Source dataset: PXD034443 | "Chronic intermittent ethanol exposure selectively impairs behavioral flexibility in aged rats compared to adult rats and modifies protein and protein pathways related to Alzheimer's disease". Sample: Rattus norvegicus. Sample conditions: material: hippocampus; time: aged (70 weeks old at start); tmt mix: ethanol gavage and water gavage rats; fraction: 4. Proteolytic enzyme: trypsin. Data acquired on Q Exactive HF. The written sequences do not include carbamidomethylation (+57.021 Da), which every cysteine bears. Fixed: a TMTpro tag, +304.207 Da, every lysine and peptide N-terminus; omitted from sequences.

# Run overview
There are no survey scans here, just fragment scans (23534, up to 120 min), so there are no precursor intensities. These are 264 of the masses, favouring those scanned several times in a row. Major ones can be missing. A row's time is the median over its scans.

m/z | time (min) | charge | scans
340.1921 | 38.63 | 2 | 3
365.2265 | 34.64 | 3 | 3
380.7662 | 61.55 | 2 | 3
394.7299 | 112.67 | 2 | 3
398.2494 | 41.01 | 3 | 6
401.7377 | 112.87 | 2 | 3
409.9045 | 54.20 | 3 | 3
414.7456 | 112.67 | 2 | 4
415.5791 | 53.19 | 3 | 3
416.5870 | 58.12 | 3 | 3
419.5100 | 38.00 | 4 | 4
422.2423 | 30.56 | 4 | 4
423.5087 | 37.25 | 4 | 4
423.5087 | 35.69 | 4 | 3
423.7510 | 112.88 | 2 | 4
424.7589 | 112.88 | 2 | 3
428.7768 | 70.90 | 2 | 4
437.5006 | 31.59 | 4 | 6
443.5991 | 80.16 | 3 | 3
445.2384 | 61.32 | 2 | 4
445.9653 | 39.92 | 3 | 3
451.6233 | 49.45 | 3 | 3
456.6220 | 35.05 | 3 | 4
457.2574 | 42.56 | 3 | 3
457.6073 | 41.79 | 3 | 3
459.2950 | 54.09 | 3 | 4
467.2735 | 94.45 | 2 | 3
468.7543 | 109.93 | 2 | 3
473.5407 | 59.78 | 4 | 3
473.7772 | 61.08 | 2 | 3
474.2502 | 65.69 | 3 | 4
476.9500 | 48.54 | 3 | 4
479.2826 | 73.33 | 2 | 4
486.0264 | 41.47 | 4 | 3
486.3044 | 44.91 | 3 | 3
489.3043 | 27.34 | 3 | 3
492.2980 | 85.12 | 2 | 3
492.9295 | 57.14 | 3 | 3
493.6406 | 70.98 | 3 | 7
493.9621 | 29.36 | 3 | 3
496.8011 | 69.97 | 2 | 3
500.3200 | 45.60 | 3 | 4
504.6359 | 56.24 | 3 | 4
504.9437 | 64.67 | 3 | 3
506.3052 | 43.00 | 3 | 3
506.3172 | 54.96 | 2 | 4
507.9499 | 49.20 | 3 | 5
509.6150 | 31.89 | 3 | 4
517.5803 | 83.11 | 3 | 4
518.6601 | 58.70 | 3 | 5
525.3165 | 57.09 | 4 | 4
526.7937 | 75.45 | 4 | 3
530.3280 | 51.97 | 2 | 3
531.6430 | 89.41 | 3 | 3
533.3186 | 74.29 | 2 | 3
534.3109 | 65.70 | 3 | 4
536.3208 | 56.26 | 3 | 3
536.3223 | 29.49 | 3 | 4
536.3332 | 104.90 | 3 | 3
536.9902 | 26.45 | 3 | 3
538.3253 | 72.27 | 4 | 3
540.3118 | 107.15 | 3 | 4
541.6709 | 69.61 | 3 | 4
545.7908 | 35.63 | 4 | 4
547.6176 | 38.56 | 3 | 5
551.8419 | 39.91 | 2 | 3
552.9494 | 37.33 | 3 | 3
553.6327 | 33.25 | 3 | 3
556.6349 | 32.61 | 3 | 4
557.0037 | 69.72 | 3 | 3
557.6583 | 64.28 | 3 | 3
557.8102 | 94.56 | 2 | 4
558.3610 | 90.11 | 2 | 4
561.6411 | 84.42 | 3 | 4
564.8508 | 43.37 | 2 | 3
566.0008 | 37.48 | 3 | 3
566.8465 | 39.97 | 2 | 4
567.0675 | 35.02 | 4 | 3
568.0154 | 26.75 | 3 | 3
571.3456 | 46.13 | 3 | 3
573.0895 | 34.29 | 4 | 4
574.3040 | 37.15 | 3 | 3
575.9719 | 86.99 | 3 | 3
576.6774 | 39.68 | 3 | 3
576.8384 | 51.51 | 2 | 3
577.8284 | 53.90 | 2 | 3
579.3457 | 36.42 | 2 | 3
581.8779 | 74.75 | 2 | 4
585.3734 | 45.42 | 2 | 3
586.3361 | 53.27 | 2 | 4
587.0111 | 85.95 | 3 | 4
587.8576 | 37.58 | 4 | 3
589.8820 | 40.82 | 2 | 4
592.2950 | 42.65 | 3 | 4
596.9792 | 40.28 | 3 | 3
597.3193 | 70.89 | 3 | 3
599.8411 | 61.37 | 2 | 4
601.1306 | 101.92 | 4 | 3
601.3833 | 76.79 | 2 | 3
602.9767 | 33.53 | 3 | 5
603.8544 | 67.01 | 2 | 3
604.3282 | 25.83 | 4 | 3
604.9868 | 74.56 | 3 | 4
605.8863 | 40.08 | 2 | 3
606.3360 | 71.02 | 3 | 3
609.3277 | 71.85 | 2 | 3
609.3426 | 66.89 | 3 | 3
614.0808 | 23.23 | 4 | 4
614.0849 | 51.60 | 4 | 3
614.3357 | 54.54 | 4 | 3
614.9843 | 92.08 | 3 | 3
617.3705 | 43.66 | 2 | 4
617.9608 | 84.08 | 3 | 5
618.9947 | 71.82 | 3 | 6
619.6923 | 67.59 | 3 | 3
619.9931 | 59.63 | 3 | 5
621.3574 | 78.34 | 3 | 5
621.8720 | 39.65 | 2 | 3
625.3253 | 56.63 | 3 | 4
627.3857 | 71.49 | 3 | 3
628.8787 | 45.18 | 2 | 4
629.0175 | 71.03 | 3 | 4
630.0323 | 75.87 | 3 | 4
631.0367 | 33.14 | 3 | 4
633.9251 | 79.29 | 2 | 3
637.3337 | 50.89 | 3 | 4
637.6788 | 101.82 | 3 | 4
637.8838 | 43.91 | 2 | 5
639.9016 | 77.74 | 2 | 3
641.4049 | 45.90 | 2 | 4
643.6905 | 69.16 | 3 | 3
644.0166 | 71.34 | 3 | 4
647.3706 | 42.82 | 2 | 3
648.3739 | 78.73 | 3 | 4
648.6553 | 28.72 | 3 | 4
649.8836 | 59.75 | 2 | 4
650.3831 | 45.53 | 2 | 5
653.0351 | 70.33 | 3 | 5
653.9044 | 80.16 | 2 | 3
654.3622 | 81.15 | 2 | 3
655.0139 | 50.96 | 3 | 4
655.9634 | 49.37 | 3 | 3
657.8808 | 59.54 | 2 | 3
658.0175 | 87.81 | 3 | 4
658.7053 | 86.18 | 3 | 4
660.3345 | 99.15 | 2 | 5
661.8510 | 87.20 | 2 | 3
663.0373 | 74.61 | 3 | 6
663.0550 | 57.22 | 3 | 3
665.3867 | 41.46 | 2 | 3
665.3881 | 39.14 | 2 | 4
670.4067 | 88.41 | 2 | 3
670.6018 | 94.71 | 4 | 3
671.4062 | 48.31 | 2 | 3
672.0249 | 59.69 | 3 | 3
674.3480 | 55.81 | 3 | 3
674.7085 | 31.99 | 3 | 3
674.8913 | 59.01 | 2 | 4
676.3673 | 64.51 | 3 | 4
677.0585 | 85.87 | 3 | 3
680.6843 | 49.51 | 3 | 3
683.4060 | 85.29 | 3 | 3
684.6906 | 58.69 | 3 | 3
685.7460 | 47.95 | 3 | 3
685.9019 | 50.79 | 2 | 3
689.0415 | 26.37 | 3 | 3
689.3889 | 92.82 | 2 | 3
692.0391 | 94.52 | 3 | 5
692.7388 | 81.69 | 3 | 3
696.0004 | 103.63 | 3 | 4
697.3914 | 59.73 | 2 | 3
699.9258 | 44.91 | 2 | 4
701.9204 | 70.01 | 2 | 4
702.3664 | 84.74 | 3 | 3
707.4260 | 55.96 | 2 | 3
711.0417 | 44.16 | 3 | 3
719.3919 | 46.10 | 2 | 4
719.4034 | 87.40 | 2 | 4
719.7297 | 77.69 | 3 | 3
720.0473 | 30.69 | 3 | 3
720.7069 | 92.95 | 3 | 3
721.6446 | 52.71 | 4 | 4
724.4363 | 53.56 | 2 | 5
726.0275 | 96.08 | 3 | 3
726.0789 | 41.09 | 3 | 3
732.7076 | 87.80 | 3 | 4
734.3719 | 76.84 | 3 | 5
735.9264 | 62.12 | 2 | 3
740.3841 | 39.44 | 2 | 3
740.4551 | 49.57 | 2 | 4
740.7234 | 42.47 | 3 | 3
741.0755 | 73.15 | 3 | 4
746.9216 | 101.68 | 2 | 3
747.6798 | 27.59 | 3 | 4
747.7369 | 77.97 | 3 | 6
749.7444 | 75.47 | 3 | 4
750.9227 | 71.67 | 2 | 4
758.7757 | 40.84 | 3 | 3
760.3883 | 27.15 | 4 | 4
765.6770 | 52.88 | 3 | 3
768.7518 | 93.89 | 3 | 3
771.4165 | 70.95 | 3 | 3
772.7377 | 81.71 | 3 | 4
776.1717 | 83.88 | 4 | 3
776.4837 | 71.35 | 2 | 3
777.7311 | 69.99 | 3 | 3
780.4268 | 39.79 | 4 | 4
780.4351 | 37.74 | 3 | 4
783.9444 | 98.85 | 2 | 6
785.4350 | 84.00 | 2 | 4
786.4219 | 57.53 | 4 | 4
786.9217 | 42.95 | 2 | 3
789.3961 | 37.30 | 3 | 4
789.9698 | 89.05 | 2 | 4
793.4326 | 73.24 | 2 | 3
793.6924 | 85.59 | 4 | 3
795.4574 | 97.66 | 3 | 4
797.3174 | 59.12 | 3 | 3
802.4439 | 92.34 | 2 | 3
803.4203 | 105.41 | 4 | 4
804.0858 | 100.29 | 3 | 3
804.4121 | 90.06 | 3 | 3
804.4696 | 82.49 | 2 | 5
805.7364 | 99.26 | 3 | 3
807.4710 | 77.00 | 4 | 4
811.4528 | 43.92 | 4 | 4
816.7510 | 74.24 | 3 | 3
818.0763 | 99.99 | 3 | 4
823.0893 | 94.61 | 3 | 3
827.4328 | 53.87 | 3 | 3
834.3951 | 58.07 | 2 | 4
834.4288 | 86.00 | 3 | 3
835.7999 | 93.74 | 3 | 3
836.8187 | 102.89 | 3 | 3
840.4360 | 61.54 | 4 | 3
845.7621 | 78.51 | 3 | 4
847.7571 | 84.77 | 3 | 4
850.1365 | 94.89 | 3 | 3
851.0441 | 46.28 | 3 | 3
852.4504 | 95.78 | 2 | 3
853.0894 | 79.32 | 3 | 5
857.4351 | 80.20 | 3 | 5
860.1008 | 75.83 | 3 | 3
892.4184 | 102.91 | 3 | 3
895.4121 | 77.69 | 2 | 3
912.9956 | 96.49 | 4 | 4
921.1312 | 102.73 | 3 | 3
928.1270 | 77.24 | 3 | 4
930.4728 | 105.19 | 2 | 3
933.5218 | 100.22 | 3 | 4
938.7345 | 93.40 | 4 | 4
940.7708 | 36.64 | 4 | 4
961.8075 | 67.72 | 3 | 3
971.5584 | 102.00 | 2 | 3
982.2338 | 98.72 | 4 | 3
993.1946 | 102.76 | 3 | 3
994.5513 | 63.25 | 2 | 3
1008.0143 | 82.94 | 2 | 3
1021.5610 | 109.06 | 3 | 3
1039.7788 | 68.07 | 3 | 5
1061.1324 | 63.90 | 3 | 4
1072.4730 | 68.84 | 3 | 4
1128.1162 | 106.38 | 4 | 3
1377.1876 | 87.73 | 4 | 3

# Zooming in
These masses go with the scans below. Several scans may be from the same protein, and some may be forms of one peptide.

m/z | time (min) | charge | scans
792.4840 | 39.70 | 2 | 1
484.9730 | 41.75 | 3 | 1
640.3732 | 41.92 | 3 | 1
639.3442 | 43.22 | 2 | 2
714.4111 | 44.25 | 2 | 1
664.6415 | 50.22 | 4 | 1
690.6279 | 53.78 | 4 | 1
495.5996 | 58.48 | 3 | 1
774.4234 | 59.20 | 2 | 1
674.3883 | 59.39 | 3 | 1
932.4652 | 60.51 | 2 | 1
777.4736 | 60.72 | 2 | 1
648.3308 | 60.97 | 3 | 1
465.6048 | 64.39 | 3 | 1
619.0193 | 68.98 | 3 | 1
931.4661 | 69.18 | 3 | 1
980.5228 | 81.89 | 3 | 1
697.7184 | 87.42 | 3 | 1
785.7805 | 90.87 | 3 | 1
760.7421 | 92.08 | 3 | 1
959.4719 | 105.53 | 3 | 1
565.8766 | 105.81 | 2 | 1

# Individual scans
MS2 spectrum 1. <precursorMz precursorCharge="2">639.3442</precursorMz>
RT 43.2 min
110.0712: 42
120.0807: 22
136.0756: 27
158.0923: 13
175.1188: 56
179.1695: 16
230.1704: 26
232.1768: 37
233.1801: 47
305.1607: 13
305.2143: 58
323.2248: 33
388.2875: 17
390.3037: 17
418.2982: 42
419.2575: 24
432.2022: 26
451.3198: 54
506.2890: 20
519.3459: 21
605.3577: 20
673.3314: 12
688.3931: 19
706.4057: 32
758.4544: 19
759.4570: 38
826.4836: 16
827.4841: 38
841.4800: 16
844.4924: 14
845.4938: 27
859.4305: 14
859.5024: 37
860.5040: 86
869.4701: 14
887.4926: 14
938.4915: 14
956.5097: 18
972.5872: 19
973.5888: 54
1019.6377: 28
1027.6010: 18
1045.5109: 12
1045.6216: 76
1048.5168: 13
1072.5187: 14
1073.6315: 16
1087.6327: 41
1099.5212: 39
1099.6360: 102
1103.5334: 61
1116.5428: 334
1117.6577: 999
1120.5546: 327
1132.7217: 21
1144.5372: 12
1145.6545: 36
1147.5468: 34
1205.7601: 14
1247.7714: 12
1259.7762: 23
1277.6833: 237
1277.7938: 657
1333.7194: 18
Rank 1: NSVTYSFR [90%]
Ions assigned:
- imm F, 120.0807
- imm Y, 136.0756
- y1-NH3+, 158.0923
- y1+, 175.1188
- y2-NH3+, 305.1607
- cleaved tag, 305.2143
- b1+, 419.2575
- b2+, 506.2890
- b3+, 605.3577
- y5+, 673.3314
- b4-H2O+, 688.3931
- b4+, 706.4057
- a5+, 841.4800
- y7+, 859.4305
- b5+, 869.4701
- b6-H2O+, 938.4915
- b6+, 956.5097
- precursor+, 1277.6833

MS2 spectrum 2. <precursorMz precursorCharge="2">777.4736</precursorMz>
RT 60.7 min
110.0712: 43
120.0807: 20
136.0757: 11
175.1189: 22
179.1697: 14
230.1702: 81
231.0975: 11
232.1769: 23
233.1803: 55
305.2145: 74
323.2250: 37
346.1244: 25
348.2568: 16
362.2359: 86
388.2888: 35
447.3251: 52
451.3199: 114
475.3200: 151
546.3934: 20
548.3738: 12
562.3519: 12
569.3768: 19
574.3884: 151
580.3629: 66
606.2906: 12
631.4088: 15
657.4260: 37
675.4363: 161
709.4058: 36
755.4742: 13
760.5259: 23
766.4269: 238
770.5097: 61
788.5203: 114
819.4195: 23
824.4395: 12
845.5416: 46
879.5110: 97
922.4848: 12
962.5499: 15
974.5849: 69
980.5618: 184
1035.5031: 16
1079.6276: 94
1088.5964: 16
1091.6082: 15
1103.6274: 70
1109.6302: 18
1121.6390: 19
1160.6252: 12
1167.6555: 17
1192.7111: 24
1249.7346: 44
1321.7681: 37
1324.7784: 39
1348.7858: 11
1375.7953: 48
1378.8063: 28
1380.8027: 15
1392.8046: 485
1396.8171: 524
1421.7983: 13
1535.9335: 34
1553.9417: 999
Rank 1: GIVTIGEEK [99%]
Ions assigned:
- cleaved tag, 305.2145
- b1+, 362.2359
- a2+, 447.3251
- y1+, 451.3199
- b2+, 475.3200
- a3+, 546.3934
- y2-H2O+, 562.3519
- b3+, 574.3884
- y2+, 580.3629
- b4-H2O+, 657.4260
- b4+, 675.4363
- y3+, 709.4058
- a5+, 760.5259
- y4+, 766.4269
- b5-H2O+, 770.5097
- b5+, 788.5203
- b6+, 845.5416
- y5+, 879.5110
- y6-H2O+, 962.5499
- b7+, 974.5849
- y6+, 980.5618
- y7+, 1079.6276
- b8+, 1103.6274
- y8+, 1192.7111
- precursor+, 1553.9417

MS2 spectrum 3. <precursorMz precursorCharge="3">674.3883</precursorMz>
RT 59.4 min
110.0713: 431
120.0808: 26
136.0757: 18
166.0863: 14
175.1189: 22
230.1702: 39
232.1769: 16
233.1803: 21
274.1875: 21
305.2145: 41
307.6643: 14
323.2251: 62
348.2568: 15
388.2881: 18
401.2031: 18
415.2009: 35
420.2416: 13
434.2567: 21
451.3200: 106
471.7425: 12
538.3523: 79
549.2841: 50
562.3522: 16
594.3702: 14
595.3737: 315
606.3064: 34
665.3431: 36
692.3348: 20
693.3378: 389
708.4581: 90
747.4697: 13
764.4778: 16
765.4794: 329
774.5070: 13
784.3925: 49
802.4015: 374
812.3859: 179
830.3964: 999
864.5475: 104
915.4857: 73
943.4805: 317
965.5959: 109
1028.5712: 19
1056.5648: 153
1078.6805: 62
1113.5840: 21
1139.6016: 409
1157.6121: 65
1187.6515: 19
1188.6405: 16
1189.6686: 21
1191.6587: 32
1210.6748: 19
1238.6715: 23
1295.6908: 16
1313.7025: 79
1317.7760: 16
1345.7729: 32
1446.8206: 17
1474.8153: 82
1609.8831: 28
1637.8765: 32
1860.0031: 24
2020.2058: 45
Rank 1: EDGSHILTVGIGSK [99%]
Ions assigned:
- imm H, 110.0713
- cleaved tag, 305.2145
- b1+, 434.2567
- y1+, 451.3200
- y2+, 538.3523
- b2+, 549.2841
- y3+, 595.3737
- b3+, 606.3064
- a4+, 665.3431
- b4+, 693.3378
- y4+, 708.4581
- y5-H2O+, 747.4697
- y5+, 765.4794
- a5+, 802.4015
- b5-H2O+, 812.3859
- b5+, 830.3964
- y6+, 864.5475
- a6+, 915.4857
- b6+, 943.4805
- y7+, 965.5959
- a7+, 1028.5712
- b7+, 1056.5648
- y8+, 1078.6805
- b8-H2O+, 1139.6016
- b8+, 1157.6121
- b9-H2O+, 1238.6715
- b10-H2O+, 1295.6908
- b10+, 1313.7025

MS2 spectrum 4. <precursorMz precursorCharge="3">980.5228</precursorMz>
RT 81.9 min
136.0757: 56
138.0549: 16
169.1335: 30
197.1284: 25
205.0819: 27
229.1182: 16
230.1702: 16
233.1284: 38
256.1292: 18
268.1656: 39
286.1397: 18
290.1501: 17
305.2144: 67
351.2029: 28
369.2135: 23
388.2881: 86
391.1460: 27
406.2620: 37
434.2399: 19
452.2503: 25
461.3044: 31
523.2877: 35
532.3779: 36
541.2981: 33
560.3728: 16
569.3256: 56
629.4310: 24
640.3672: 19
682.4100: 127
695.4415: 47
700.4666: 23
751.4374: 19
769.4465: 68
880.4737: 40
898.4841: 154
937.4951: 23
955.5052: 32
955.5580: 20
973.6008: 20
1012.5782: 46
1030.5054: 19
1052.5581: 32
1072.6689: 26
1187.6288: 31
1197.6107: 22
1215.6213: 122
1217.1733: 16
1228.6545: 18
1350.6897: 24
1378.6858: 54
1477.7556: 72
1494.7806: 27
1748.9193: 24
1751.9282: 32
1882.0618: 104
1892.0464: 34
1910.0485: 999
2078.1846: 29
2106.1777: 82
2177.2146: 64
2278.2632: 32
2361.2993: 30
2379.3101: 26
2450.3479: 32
Rank 1: TYLSEGPYYVKPVATTAVEGAD [99%]
Ions assigned:
- imm Y, 136.0757
- internal PV-CO, 169.1335
- internal PV, 197.1284
- y2+, 205.0819
- internal VE, 229.1182
- internal PVA, 268.1656
- internal VEG, 286.1397
- cleaved tag, 305.2144
- internal PVAT, 369.2135
- y4+, 391.1460
- b1+, 406.2620
- internal VK, 532.3779
- internal PVATTA, 541.2981
- b2+, 569.3256
- internal VKP, 629.4310
- b3+, 682.4100
- internal YVK, 695.4415
- internal KPVA, 700.4666
- b4-H2O+, 751.4374
- b4+, 769.4465
- b5-H2O+, 880.4737
- b5+, 898.4841
- b6-H2O+, 937.4951
- b6+, 955.5052
- internal PYYVK, 955.5580
- y11+, 1030.5054
- b7+, 1052.5581
- a8+, 1187.6288
- b8-H2O+, 1197.6107
- b8+, 1215.6213
- b17-NH3++, 1217.1733
- a9+, 1350.6897
- b9+, 1378.6858
- b10+, 1477.7556
- a11+, 1882.0618
- b11-H2O+, 1892.0464
- b11+, 1910.0485
- a13+, 2078.1846
- b13+, 2106.1777
- b14+, 2177.2146
- b15+, 2278.2632
- b16-H2O+, 2361.2993
- b16+, 2379.3101
- b17+, 2450.3479

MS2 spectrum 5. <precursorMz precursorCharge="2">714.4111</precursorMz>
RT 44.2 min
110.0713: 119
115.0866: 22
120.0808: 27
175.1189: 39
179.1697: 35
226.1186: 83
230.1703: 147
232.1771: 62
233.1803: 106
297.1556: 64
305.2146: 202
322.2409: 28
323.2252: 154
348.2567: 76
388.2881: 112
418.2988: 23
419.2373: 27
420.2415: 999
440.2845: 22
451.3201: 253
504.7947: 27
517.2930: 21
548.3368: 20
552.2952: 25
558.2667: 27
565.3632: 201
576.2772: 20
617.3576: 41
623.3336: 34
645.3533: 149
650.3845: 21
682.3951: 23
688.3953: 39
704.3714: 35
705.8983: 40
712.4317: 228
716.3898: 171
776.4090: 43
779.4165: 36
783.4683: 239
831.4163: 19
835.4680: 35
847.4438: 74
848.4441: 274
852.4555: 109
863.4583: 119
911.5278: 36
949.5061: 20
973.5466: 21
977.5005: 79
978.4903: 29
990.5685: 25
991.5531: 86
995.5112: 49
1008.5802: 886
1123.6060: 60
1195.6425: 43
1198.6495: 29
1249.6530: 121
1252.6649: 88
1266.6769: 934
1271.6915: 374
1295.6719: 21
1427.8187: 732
Rank 1: DPQAFNK [99%]
Ions assigned:
- imm F, 120.0808
- internal PQ, 226.1186
- internal PQA, 297.1556
- cleaved tag, 305.2146
- b1+, 420.2415
- y1+, 451.3201
- y6++, 504.7947
- b2+, 517.2930
- y2-NH3+, 548.3368
- internal PQAFN, 558.2667
- y2+, 565.3632
- a3+, 617.3576
- b3+, 645.3533
- a4+, 688.3953
- precursor-NH3++, 705.8983
- y3+, 712.4317
- b4+, 716.3898
- y4+, 783.4683
- a5+, 835.4680
- b5+, 863.4583
- y5+, 911.5278
- a6+, 949.5061
- b6+, 977.5005
- y6-NH3+, 991.5531
- y6+, 1008.5802
- precursor+, 1427.8187

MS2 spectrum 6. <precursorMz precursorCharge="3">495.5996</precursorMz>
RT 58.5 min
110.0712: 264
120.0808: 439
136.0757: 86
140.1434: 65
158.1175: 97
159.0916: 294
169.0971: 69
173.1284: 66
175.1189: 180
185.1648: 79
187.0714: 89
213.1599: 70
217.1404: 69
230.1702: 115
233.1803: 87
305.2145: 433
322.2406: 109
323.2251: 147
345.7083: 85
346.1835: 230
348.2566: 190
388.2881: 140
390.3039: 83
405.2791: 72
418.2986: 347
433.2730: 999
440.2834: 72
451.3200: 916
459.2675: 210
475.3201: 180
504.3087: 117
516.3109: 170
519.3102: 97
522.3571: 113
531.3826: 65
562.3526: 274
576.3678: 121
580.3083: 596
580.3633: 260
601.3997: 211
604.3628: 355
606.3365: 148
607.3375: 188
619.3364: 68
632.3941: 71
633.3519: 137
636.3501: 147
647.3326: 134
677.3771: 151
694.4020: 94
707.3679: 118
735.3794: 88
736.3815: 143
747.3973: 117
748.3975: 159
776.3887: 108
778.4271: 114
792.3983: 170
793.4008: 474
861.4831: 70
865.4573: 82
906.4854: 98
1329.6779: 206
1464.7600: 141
Rank 1: QM[Oxidation]IGEFLGNR [99%]
Ions assigned:
- imm F, 120.0808
- y1+, 175.1189
- cleaved tag, 305.2145
- y3+, 346.1835
- a1+, 405.2791
- b1+, 433.2730
- y4+, 459.2675
- b2-CH4SO+, 516.3109
- b2+, 580.3083
- y5+, 606.3365
- y6+, 735.3794
- y7+, 792.3983

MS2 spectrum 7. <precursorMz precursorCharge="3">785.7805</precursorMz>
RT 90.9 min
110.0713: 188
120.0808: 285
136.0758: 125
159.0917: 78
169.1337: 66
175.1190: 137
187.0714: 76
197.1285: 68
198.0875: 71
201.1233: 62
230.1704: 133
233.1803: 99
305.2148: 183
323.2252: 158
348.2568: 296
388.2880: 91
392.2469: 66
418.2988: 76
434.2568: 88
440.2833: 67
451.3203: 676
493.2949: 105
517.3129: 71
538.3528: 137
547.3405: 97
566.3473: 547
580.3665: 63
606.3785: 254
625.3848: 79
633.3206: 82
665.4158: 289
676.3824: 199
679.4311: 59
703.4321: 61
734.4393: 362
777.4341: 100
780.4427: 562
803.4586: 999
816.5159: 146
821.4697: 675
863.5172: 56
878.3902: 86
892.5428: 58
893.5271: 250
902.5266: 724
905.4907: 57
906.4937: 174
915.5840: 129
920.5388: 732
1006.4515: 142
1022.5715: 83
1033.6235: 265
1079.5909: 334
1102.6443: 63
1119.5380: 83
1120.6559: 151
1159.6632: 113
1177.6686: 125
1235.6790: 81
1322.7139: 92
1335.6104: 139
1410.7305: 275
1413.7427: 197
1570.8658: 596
Rank 1: STLQSVISGVGELDVDK [99%]
Ions assigned:
- internal GE, 187.0714
- internal IS, 201.1233
- cleaved tag, 305.2148
- b1+, 392.2469
- y1+, 451.3203
- b2+, 493.2949
- y2+, 566.3473
- b3+, 606.3785
- y3+, 665.4158
- b4+, 734.4393
- y4+, 780.4427
- b5-H2O+, 803.4586
- b5+, 821.4697
- a6+, 892.5428
- y5+, 893.5271
- b6-H2O+, 902.5266
- b6+, 920.5388
- y6+, 1022.5715
- b7+, 1033.6235
- y7+, 1079.5909
- b8-H2O+, 1102.6443
- b8+, 1120.6559
- b9-H2O+, 1159.6632
- b9+, 1177.6686
- y9+, 1235.6790
- y10+, 1322.7139

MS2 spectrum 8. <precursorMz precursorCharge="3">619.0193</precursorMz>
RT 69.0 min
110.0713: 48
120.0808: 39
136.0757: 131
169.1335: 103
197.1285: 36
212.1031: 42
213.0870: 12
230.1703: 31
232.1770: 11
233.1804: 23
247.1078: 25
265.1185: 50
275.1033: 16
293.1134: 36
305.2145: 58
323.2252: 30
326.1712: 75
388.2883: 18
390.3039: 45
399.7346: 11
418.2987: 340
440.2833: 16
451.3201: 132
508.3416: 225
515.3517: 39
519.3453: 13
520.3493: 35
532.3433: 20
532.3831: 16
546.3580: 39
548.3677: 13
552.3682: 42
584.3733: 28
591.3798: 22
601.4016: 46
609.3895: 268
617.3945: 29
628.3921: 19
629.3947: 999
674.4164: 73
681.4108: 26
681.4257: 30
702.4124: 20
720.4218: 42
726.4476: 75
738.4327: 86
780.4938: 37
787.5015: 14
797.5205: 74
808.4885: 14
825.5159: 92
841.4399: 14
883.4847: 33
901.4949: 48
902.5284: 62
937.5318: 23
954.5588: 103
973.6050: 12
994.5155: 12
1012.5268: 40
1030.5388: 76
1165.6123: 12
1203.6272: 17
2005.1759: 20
Rank 1: LPNPVEYETGK [99%]
Ions assigned:
- imm Y, 136.0757
- internal PV-CO, 169.1335
- internal PV, 197.1285
- internal PN, 212.1031
- internal EY-CO, 265.1185
- internal EY-H2O, 275.1033
- internal EY, 293.1134
- cleaved tag, 305.2145
- internal PVE, 326.1712
- a1+, 390.3039
- b1+, 418.2987
- y1+, 451.3201
- y2+, 508.3416
- b2+, 515.3517
- y3-H2O+, 591.3798
- a3+, 601.4016
- y3+, 609.3895
- b3+, 629.3947
- y4-H2O+, 720.4218
- b4+, 726.4476
- y4+, 738.4327
- a5+, 797.5205
- b5-NH3+, 808.4885
- b5+, 825.5159
- y5-H2O+, 883.4847
- y5+, 901.4949
- b6-NH3+, 937.5318
- b6+, 954.5588
- y6-H2O+, 1012.5268
- y6+, 1030.5388

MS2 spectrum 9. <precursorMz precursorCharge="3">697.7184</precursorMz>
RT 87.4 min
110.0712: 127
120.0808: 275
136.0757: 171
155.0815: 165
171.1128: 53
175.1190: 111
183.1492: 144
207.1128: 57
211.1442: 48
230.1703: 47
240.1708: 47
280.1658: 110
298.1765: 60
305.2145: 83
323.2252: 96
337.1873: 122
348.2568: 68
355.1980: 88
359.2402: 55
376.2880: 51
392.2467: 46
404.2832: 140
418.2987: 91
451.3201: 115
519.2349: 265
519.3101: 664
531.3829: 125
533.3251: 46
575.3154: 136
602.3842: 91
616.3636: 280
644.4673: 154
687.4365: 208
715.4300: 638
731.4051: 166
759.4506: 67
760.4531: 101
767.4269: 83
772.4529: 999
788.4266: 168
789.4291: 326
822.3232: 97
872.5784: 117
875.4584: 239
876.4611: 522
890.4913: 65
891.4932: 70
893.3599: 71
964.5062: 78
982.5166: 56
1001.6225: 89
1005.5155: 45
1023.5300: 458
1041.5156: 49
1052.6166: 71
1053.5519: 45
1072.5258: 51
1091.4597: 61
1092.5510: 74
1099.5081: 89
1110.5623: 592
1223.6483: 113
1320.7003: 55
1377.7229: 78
Rank 1: VDPVGPLSFSGGVSELAR [99%]
Ions assigned:
- imm F, 120.0808
- internal GP, 155.0815
- y1+, 175.1190
- internal PL-CO, 183.1492
- internal PL, 211.1442
- internal PLS-H2O, 280.1658
- internal PLS, 298.1765
- cleaved tag, 305.2145
- internal GPLS, 355.1980
- y3+, 359.2402
- a1+, 376.2880
- b1+, 404.2832
- b2+, 519.3101
- y5+, 575.3154
- b3+, 616.3636
- a4+, 687.4365
- b4+, 715.4300
- y7+, 731.4051
- b5+, 772.4529
- y8+, 788.4266
- y9+, 875.4584

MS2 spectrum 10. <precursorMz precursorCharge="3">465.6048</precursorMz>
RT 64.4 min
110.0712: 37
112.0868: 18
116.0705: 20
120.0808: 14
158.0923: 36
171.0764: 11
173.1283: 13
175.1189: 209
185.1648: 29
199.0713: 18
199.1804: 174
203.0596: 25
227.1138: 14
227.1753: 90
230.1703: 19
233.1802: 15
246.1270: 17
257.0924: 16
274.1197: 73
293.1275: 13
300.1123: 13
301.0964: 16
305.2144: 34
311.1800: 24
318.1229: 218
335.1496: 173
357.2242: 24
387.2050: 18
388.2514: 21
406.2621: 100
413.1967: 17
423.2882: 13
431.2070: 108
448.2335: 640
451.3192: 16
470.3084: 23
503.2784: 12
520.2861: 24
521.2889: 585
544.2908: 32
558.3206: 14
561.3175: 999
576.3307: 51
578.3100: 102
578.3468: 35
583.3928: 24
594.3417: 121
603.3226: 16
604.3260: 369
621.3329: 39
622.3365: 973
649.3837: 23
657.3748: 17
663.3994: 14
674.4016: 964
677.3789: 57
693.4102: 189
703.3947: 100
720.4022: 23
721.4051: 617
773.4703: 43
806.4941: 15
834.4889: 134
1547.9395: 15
Rank 1: TDTVIILCR [99%]
Ions assigned:
- imm R-NH3, 112.0868
- y1-NH3+, 158.0923
- y1+, 175.1189
- internal II-CO, 199.1804
- internal II, 227.1753
- internal LC-CO, 246.1270
- internal LC, 274.1197
- cleaved tag, 305.2144
- y2-NH3+, 318.1229
- y2+, 335.1496
- internal ILC, 387.2050
- b1+, 406.2621
- y3-NH3+, 431.2070
- y3+, 448.2335
- b2-H2O+, 503.2784
- b2+, 521.2889
- y4-NH3+, 544.2908
- y4+, 561.3175
- a3+, 594.3417
- b3-H2O+, 604.3260
- b3+, 622.3365
- y5-NH3+, 657.3748
- y5+, 674.4016
- a4+, 693.4102
- b4-H2O+, 703.3947
- b4+, 721.4051
- y6+, 773.4703
- a5+, 806.4941
- b5+, 834.4889

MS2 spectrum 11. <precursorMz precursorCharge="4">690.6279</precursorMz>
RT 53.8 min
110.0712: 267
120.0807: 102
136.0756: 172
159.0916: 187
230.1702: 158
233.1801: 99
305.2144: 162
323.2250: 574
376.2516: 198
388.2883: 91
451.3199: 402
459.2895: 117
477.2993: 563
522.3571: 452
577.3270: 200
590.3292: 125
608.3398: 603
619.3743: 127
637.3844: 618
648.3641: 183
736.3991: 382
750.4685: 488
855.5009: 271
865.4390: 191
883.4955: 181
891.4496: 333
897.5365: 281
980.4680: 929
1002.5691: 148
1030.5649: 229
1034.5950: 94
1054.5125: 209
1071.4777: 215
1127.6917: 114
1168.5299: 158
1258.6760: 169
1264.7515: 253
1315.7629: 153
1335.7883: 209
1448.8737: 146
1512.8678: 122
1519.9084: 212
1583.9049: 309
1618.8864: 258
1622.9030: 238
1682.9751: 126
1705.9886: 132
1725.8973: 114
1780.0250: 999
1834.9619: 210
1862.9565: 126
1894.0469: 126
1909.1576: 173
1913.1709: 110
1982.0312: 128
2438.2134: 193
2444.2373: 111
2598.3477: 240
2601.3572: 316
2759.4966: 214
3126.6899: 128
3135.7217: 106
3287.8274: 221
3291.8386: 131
Rank 1: SGGAAQDYWALAHKEDK [99%]
Ions assigned:
- imm H, 110.0712
- imm Y, 136.0756
- imm W, 159.0916
- cleaved tag, 305.2144
- y1+, 451.3199
- b4+, 577.3270
- b5+, 648.3641
- b7+, 891.4496
- b8+, 1054.5125
- y4+, 1127.6917
- y5+, 1264.7515
- y6+, 1335.7883
- y7+, 1448.8737
- y8+, 1519.9084
- y9+, 1705.9886
- precursor+, 2759.4966

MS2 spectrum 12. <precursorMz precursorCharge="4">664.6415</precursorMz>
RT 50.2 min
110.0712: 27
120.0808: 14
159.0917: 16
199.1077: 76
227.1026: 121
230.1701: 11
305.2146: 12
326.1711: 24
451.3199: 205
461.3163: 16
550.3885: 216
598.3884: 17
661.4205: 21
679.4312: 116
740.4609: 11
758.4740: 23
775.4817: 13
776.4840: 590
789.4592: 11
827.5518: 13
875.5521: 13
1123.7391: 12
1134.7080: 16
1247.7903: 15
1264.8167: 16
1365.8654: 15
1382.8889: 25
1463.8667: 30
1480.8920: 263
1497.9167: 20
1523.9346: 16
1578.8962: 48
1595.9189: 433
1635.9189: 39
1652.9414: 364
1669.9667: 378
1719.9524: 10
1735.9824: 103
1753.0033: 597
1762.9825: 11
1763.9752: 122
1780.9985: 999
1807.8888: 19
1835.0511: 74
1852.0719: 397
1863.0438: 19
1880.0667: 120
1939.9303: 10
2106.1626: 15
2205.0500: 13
Rank 1: RPLRPQVITDDGQVPEVK [99%]
Ions assigned:
- internal PE-CO, 199.1077
- internal PE, 227.1026
- cleaved tag, 305.2146
- internal VPE, 326.1711
- y1+, 451.3199
- b1+, 461.3163
- y2+, 550.3885
- y3-H2O+, 661.4205
- y3+, 679.4312
- y4-H2O+, 758.4740
- y4+, 776.4840
- b11-H2O++, 789.4592
- b4+, 827.5518
- y5+, 875.5521
- b7-NH3+, 1134.7080
- b8-NH3+, 1247.7903
- b8+, 1264.8167
- b9+, 1365.8654
- b10-NH3+, 1463.8667
- b10+, 1480.8920
- b11-NH3+, 1578.8962
- b11+, 1595.9189
- b12-NH3+, 1635.9189
- b12+, 1652.9414
- a13+, 1753.0033
- b13-H2O+, 1762.9825
- b13-NH3+, 1763.9752
- b13+, 1780.9985
- a14+, 1852.0719
- b14-NH3+, 1863.0438
- b14+, 1880.0667
- b16+, 2106.1626

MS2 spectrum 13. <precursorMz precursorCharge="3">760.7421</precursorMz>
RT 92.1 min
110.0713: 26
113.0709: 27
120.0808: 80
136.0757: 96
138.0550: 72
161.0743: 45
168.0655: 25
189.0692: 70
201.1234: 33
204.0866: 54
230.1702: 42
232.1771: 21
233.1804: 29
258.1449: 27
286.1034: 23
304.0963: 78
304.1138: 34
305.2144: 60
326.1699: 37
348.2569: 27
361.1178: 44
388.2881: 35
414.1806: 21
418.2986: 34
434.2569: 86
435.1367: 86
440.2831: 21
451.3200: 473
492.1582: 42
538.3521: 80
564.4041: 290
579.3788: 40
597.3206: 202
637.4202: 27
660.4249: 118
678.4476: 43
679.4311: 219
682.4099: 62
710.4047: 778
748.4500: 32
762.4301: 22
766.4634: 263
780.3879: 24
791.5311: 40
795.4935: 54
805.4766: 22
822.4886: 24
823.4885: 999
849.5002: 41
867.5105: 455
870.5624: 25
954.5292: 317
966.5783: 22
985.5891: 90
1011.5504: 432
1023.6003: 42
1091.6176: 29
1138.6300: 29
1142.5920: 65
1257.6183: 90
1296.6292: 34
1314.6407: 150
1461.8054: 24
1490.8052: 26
Rank 1: EYLIMGMDGVTSDLK [99%]
Ions assigned:
- imm Y, 136.0757
- internal MG-CO, 161.0743
- internal MG, 189.0692
- internal VT, 201.1234
- internal GVT, 258.1449
- internal TSD-H2O, 286.1034
- internal GMD, 304.0963
- internal TSD, 304.1138
- cleaved tag, 305.2144
- internal GMDG, 361.1178
- b1+, 434.2569
- internal MGMD, 435.1367
- y1+, 451.3200
- y2+, 564.4041
- b2+, 597.3206
- y3+, 679.4311
- a3+, 682.4099
- b3+, 710.4047
- y4-H2O+, 748.4500
- y4+, 766.4634
- a4+, 795.4935
- b4-H2O+, 805.4766
- b4+, 823.4885
- y5-H2O+, 849.5002
- y5+, 867.5105
- b5+, 954.5292
- y6+, 966.5783
- b6+, 1011.5504
- y7+, 1023.6003
- y8+, 1138.6300
- b7+, 1142.5920
- b8+, 1257.6183
- b9-H2O+, 1296.6292
- b9+, 1314.6407

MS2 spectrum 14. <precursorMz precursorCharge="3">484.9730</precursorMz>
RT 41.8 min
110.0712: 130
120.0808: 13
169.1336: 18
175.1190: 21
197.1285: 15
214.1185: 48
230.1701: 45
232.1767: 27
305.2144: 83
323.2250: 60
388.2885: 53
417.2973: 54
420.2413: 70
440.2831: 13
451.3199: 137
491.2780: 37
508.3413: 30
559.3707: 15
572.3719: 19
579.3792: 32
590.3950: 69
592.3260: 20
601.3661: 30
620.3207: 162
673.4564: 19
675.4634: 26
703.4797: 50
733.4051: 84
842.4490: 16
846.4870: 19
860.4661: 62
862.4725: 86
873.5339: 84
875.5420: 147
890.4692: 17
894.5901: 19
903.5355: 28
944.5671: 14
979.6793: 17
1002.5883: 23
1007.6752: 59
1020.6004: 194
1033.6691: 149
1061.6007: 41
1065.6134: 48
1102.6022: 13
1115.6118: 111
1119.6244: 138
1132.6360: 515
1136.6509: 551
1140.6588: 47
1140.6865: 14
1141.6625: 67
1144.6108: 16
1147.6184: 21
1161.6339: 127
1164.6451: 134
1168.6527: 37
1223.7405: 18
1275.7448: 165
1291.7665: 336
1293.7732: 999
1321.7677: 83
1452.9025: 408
Rank 1: DAEILRK [90%]
Ions assigned:
- cleaved tag, 305.2144
- y4++, 417.2973
- b1+, 420.2413
- y1+, 451.3199
- b2+, 491.2780
- y2-NH3+, 590.3950
- a3+, 592.3260
- b3+, 620.3207
- y3-NH3+, 703.4797
- b4+, 733.4051
- b5+, 846.4870
- b6+, 1002.5883
- y6+, 1033.6691
- precursor+, 1452.9025

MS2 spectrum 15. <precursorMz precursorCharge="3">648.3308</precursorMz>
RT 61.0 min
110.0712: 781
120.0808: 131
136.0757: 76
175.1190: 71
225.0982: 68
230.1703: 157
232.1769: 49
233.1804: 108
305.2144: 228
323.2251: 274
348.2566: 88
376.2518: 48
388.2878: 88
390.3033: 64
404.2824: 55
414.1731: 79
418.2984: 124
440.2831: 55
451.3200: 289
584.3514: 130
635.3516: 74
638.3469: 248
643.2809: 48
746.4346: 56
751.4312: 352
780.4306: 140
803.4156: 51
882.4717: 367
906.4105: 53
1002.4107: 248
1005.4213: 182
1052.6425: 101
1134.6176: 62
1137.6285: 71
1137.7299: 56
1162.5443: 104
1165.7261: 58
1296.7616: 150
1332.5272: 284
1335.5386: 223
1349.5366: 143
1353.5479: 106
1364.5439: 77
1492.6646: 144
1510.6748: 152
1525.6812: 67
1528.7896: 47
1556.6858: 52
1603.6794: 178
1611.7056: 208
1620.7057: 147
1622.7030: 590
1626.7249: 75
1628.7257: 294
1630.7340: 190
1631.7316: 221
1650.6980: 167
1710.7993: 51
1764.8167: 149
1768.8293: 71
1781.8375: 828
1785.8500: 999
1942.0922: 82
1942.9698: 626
Rank 1: no reliable match

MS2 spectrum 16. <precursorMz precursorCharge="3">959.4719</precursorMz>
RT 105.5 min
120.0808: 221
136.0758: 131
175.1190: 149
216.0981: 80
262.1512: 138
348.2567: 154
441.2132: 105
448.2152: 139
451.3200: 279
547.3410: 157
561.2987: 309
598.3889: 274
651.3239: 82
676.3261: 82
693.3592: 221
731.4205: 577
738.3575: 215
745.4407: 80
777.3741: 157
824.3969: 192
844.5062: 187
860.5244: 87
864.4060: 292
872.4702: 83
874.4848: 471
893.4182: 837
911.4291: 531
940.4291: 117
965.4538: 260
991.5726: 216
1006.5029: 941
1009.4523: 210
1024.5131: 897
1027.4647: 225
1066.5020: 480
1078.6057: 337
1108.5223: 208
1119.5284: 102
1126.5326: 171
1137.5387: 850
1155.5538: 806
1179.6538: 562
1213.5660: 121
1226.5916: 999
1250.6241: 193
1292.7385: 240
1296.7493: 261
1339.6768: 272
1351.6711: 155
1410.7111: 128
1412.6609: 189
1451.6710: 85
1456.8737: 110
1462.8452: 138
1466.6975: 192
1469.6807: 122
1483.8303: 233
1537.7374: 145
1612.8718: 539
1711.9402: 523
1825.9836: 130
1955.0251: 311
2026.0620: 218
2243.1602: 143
Rank 1: MEQMSLMALADTIATTSTDIGESR [99%]
Ions assigned:
- y1+, 175.1190
- y4-NH3++, 216.0981
- y2+, 262.1512
- y4+, 448.2152
- y5+, 561.2987
- y6+, 676.3261
- b3+, 693.3592
- y7+, 777.3741
- b4+, 824.3969
- y8+, 864.4060
- b5-H2O+, 893.4182
- b5+, 911.4291
- y9+, 965.4538
- b6-H2O+, 1006.5029
- b6+, 1024.5131
- y10+, 1066.5020
- y11-H2O+, 1119.5284
- y11+, 1137.5387
- b7+, 1155.5538
- b8+, 1226.5916
- y12+, 1250.6241
- b9+, 1339.6768
- y13+, 1351.6711
- b10+, 1410.7111
- y14+, 1466.6975
- y15+, 1537.7374

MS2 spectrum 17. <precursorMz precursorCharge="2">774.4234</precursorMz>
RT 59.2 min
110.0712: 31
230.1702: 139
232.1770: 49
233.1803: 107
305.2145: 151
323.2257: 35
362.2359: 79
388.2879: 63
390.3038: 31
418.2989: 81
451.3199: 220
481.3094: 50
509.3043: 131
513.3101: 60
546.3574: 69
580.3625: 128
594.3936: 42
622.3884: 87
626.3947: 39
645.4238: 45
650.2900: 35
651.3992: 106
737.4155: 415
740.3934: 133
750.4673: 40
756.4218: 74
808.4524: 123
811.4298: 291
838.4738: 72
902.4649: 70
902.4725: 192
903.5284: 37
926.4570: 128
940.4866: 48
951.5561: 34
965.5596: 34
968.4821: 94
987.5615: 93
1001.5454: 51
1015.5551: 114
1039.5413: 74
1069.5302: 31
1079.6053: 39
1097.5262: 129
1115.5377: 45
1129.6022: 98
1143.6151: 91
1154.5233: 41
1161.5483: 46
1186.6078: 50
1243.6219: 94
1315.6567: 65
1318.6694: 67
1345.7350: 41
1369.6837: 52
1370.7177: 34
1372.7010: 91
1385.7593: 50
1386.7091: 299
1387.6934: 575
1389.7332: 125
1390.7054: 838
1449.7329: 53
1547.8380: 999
Rank 1: GFLDACEK [99%]
Ions assigned:
- cleaved tag, 305.2145
- b1+, 362.2359
- y1+, 451.3199
- a2+, 481.3094
- b2+, 509.3043
- y2+, 580.3625
- a3+, 594.3936
- b3+, 622.3884
- b4+, 737.4155
- y3+, 740.3934
- b5+, 808.4524
- y4+, 811.4298
- y5+, 926.4570
- a6+, 940.4866
- b6+, 968.4821
- y6+, 1039.5413
- a7+, 1069.5302
- b7+, 1097.5262
- y7+, 1186.6078
- precursor+, 1547.8380

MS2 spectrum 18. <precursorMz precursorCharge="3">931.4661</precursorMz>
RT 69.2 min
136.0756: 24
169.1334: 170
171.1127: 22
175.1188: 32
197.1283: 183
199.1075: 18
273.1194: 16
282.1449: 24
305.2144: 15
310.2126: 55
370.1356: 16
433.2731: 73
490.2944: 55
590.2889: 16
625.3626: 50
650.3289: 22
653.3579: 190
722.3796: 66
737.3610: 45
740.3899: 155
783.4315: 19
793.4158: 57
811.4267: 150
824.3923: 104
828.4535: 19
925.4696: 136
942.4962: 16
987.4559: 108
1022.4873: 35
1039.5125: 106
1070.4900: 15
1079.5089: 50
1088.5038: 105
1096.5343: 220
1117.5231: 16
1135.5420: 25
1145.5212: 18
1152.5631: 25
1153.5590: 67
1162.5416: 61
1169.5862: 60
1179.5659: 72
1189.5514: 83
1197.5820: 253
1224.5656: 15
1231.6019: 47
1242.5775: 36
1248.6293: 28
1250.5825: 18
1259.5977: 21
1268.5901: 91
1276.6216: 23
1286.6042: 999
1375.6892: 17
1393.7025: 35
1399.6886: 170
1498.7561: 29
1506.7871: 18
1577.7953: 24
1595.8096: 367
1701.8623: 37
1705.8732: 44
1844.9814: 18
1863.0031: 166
Rank 1: QGYSANNGTPVLPTTYSSSMSGIR [99%]
Ions assigned:
- imm Y, 136.0756
- internal PV-CO, 169.1334
- internal GI, 171.1127
- y1+, 175.1188
- internal PV, 197.1283
- internal TP, 199.1075
- internal SAN, 273.1194
- cleaved tag, 305.2144
- internal PVL, 310.2126
- b1+, 433.2731
- b2+, 490.2944
- a3+, 625.3626
- y6+, 650.3289
- b3+, 653.3579
- b4-H2O+, 722.3796
- y7+, 737.3610
- b4+, 740.3899
- a5+, 783.4315
- b5-H2O+, 793.4158
- b5+, 811.4267
- y8+, 824.3923
- b6+, 925.4696
- y9+, 987.4559
- b7-NH3+, 1022.4873
- b7+, 1039.5125
- y10-H2O+, 1070.4900
- b8-NH3+, 1079.5089
- y10+, 1088.5038
- b8+, 1096.5343
- a9+, 1169.5862
- b9-H2O+, 1179.5659
- y11+, 1189.5514
- b9+, 1197.5820
- y12-H2O+, 1268.5901
- b10-H2O+, 1276.6216
- y12+, 1286.6042
- b11-H2O+, 1375.6892
- b11+, 1393.7025
- y13+, 1399.6886
- y14+, 1498.7561
- b12+, 1506.7871
- y15-H2O+, 1577.7953
- y15+, 1595.8096

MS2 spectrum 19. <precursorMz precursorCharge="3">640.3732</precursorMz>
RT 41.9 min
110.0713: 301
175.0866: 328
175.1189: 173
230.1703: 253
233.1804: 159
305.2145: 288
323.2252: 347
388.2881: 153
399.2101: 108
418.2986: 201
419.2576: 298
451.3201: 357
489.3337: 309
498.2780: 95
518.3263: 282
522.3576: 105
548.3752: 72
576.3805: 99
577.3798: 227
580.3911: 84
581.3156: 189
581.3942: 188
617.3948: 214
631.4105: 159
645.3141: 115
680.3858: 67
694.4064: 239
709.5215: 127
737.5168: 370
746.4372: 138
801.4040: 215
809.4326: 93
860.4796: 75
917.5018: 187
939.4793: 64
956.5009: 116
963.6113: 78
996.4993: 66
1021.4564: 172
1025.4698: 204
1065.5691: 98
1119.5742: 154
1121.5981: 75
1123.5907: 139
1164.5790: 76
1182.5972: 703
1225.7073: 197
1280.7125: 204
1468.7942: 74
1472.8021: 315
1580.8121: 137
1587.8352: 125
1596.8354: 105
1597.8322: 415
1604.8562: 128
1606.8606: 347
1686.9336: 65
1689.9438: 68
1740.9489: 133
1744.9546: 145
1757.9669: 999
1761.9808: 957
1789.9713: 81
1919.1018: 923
Rank 1: KPEFDNEK [99%]
Ions assigned:
- cleaved tag, 305.2145
- y1+, 451.3201
- y3+, 694.4064
- a1+, 709.5215
- b1+, 737.5168
- y4+, 809.4326
- y5-NH3+, 939.4793
- y5+, 956.5009
- b3+, 963.6113
- y7-H2O+, 1164.5790
- y7+, 1182.5972
- b5+, 1225.7073
- b7+, 1468.7942
- precursor+, 1919.1018

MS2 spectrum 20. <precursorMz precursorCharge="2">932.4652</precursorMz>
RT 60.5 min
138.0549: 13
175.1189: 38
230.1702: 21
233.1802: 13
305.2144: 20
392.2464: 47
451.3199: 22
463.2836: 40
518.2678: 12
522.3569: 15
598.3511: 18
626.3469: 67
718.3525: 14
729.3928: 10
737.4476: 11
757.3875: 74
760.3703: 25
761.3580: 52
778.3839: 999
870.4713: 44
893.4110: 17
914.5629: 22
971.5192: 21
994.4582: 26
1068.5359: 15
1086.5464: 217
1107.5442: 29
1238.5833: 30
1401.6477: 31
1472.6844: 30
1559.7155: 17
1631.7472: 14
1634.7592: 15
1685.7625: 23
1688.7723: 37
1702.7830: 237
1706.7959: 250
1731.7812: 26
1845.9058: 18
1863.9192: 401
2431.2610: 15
Rank 1: SAYMLTDPYGSQAR [99%]
Ions assigned:
- y1+, 175.1189
- cleaved tag, 305.2144
- b1+, 392.2464
- b2+, 463.2836
- y5+, 518.2678
- a3+, 598.3511
- b3+, 626.3469
- a4+, 729.3928
- b4+, 757.3875
- y7-H2O+, 760.3703
- y7-NH3+, 761.3580
- y7+, 778.3839
- b5+, 870.4713
- y8+, 893.4110
- b6+, 971.5192
- y9+, 994.4582
- b7-H2O+, 1068.5359
- b7+, 1086.5464
- y10+, 1107.5442
- y11+, 1238.5833
- y12+, 1401.6477
- y13+, 1472.6844
- precursor+, 1863.9192

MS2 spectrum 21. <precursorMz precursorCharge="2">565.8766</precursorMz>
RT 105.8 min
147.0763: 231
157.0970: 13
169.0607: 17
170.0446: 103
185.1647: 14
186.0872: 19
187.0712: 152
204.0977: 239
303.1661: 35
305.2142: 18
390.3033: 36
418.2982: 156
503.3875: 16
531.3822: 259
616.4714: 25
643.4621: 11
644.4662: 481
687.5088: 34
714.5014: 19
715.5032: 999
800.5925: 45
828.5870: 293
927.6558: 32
Rank 1: LLLAIVGQ [99%]
Ions assigned:
- y1+, 147.0763
- internal VG, 157.0970
- y2-H2O+, 186.0872
- y2-NH3+, 187.0712
- y2+, 204.0977
- y3+, 303.1661
- cleaved tag, 305.2142
- a1+, 390.3033
- b1+, 418.2982
- a2+, 503.3875
- b2+, 531.3822
- a3+, 616.4714
- b3+, 644.4662
- a4+, 687.5088
- b4+, 715.5032
- a5+, 800.5925
- b5+, 828.5870
- b6+, 927.6558

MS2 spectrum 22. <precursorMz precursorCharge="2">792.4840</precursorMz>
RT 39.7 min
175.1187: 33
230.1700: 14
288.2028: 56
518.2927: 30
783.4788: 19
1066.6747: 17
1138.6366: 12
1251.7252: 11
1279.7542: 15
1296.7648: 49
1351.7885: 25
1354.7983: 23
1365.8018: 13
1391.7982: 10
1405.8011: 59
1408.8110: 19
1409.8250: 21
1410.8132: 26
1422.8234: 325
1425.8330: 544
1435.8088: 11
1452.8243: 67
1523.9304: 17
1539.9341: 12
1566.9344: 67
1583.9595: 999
Rank 1: SKIETELR [90%]
Ions assigned:
- y1+, 175.1187
- y2+, 288.2028
- y4+, 518.2927
- precursor-H2O++, 783.4788
- b4+, 1066.6747
- b6+, 1296.7648
- precursor+, 1583.9595

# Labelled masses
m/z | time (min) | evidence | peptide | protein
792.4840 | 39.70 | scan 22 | SKIETELR | Cacybp
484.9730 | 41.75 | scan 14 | DAEILRK | Anxa7
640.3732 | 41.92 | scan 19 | KPEFDNEK | Cacybp
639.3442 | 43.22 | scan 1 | NSVTYSFR | Iqsec1
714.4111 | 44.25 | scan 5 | DPQAFNK | Dmxl1
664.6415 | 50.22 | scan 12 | RPLRPQVITDDGQVPEVK | Apmap
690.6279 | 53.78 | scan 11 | SGGAAQDYWALAHKEDK | Iqsec1
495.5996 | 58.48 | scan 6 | QM[Oxidation]IGEFLGNR | Iqsec1
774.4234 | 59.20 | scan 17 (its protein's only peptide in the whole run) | GFLDACEK | Gfm1 (rests on one peptide)
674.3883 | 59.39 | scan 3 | EDGSHILTVGIGSK | Dmxl1
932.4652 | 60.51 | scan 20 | SAYMLTDPYGSQAR | Prrt3
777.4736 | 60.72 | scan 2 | GIVTIGEEK | Gpm6a
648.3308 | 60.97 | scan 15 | not assigned | -
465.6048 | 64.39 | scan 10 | TDTVIILCR | Cacybp
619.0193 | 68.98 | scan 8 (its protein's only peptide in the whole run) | LPNPVEYETGK | Brinp2 (rests on one peptide)
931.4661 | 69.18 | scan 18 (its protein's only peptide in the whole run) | QGYSANNGTPVLPTTYSSSMSGIR | Nudt3 (rests on one peptide)
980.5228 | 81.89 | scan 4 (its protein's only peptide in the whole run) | TYLSEGPYYVKPVATTAVEGAD | Psmd5 (rests on one peptide)
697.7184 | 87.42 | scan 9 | VDPVGPLSFSGGVSELAR | Dmxl1
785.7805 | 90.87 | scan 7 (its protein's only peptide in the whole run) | STLQSVISGVGELDVDK | Cep41 (rests on one peptide)
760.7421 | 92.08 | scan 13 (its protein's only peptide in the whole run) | EYLIMGMDGVTSDLK | C4 (rests on one peptide)
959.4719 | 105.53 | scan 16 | MEQMSLMALADTIATTSTDIGESR | Dmxl1
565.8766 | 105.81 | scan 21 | LLLAIVGQ | Anxa7

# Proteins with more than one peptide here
- Scans 1, 6 and 11: 3 peptides of IQ motif and SEC7 domain-containing protein 1 (Iqsec1, A0A0G2JUG7). These scans cover residues 335-351, 571-580 and 795-802 of its 962 residues.
- Scans 3, 5, 9 and 16: 4 peptides of DmX-like protein 1 (Dmxl1, A0A8I5ZU67). These scans cover residues 710-727, 1147-1160, 1385-1391 and 1504-1527 of its 3064 residues.
- Scans 10, 19 and 22: 3 peptides of Calcyclin-binding protein (Cacybp, Q6AYK6). These scans cover residues 36-43, 53-60 and 148-156 of its 229 residues.
- Scans 14 and 21: 2 peptides of Annexin (Anxa7, F7F6D1). These scans cover residues 199-205 and 490-497 of its 497 residues.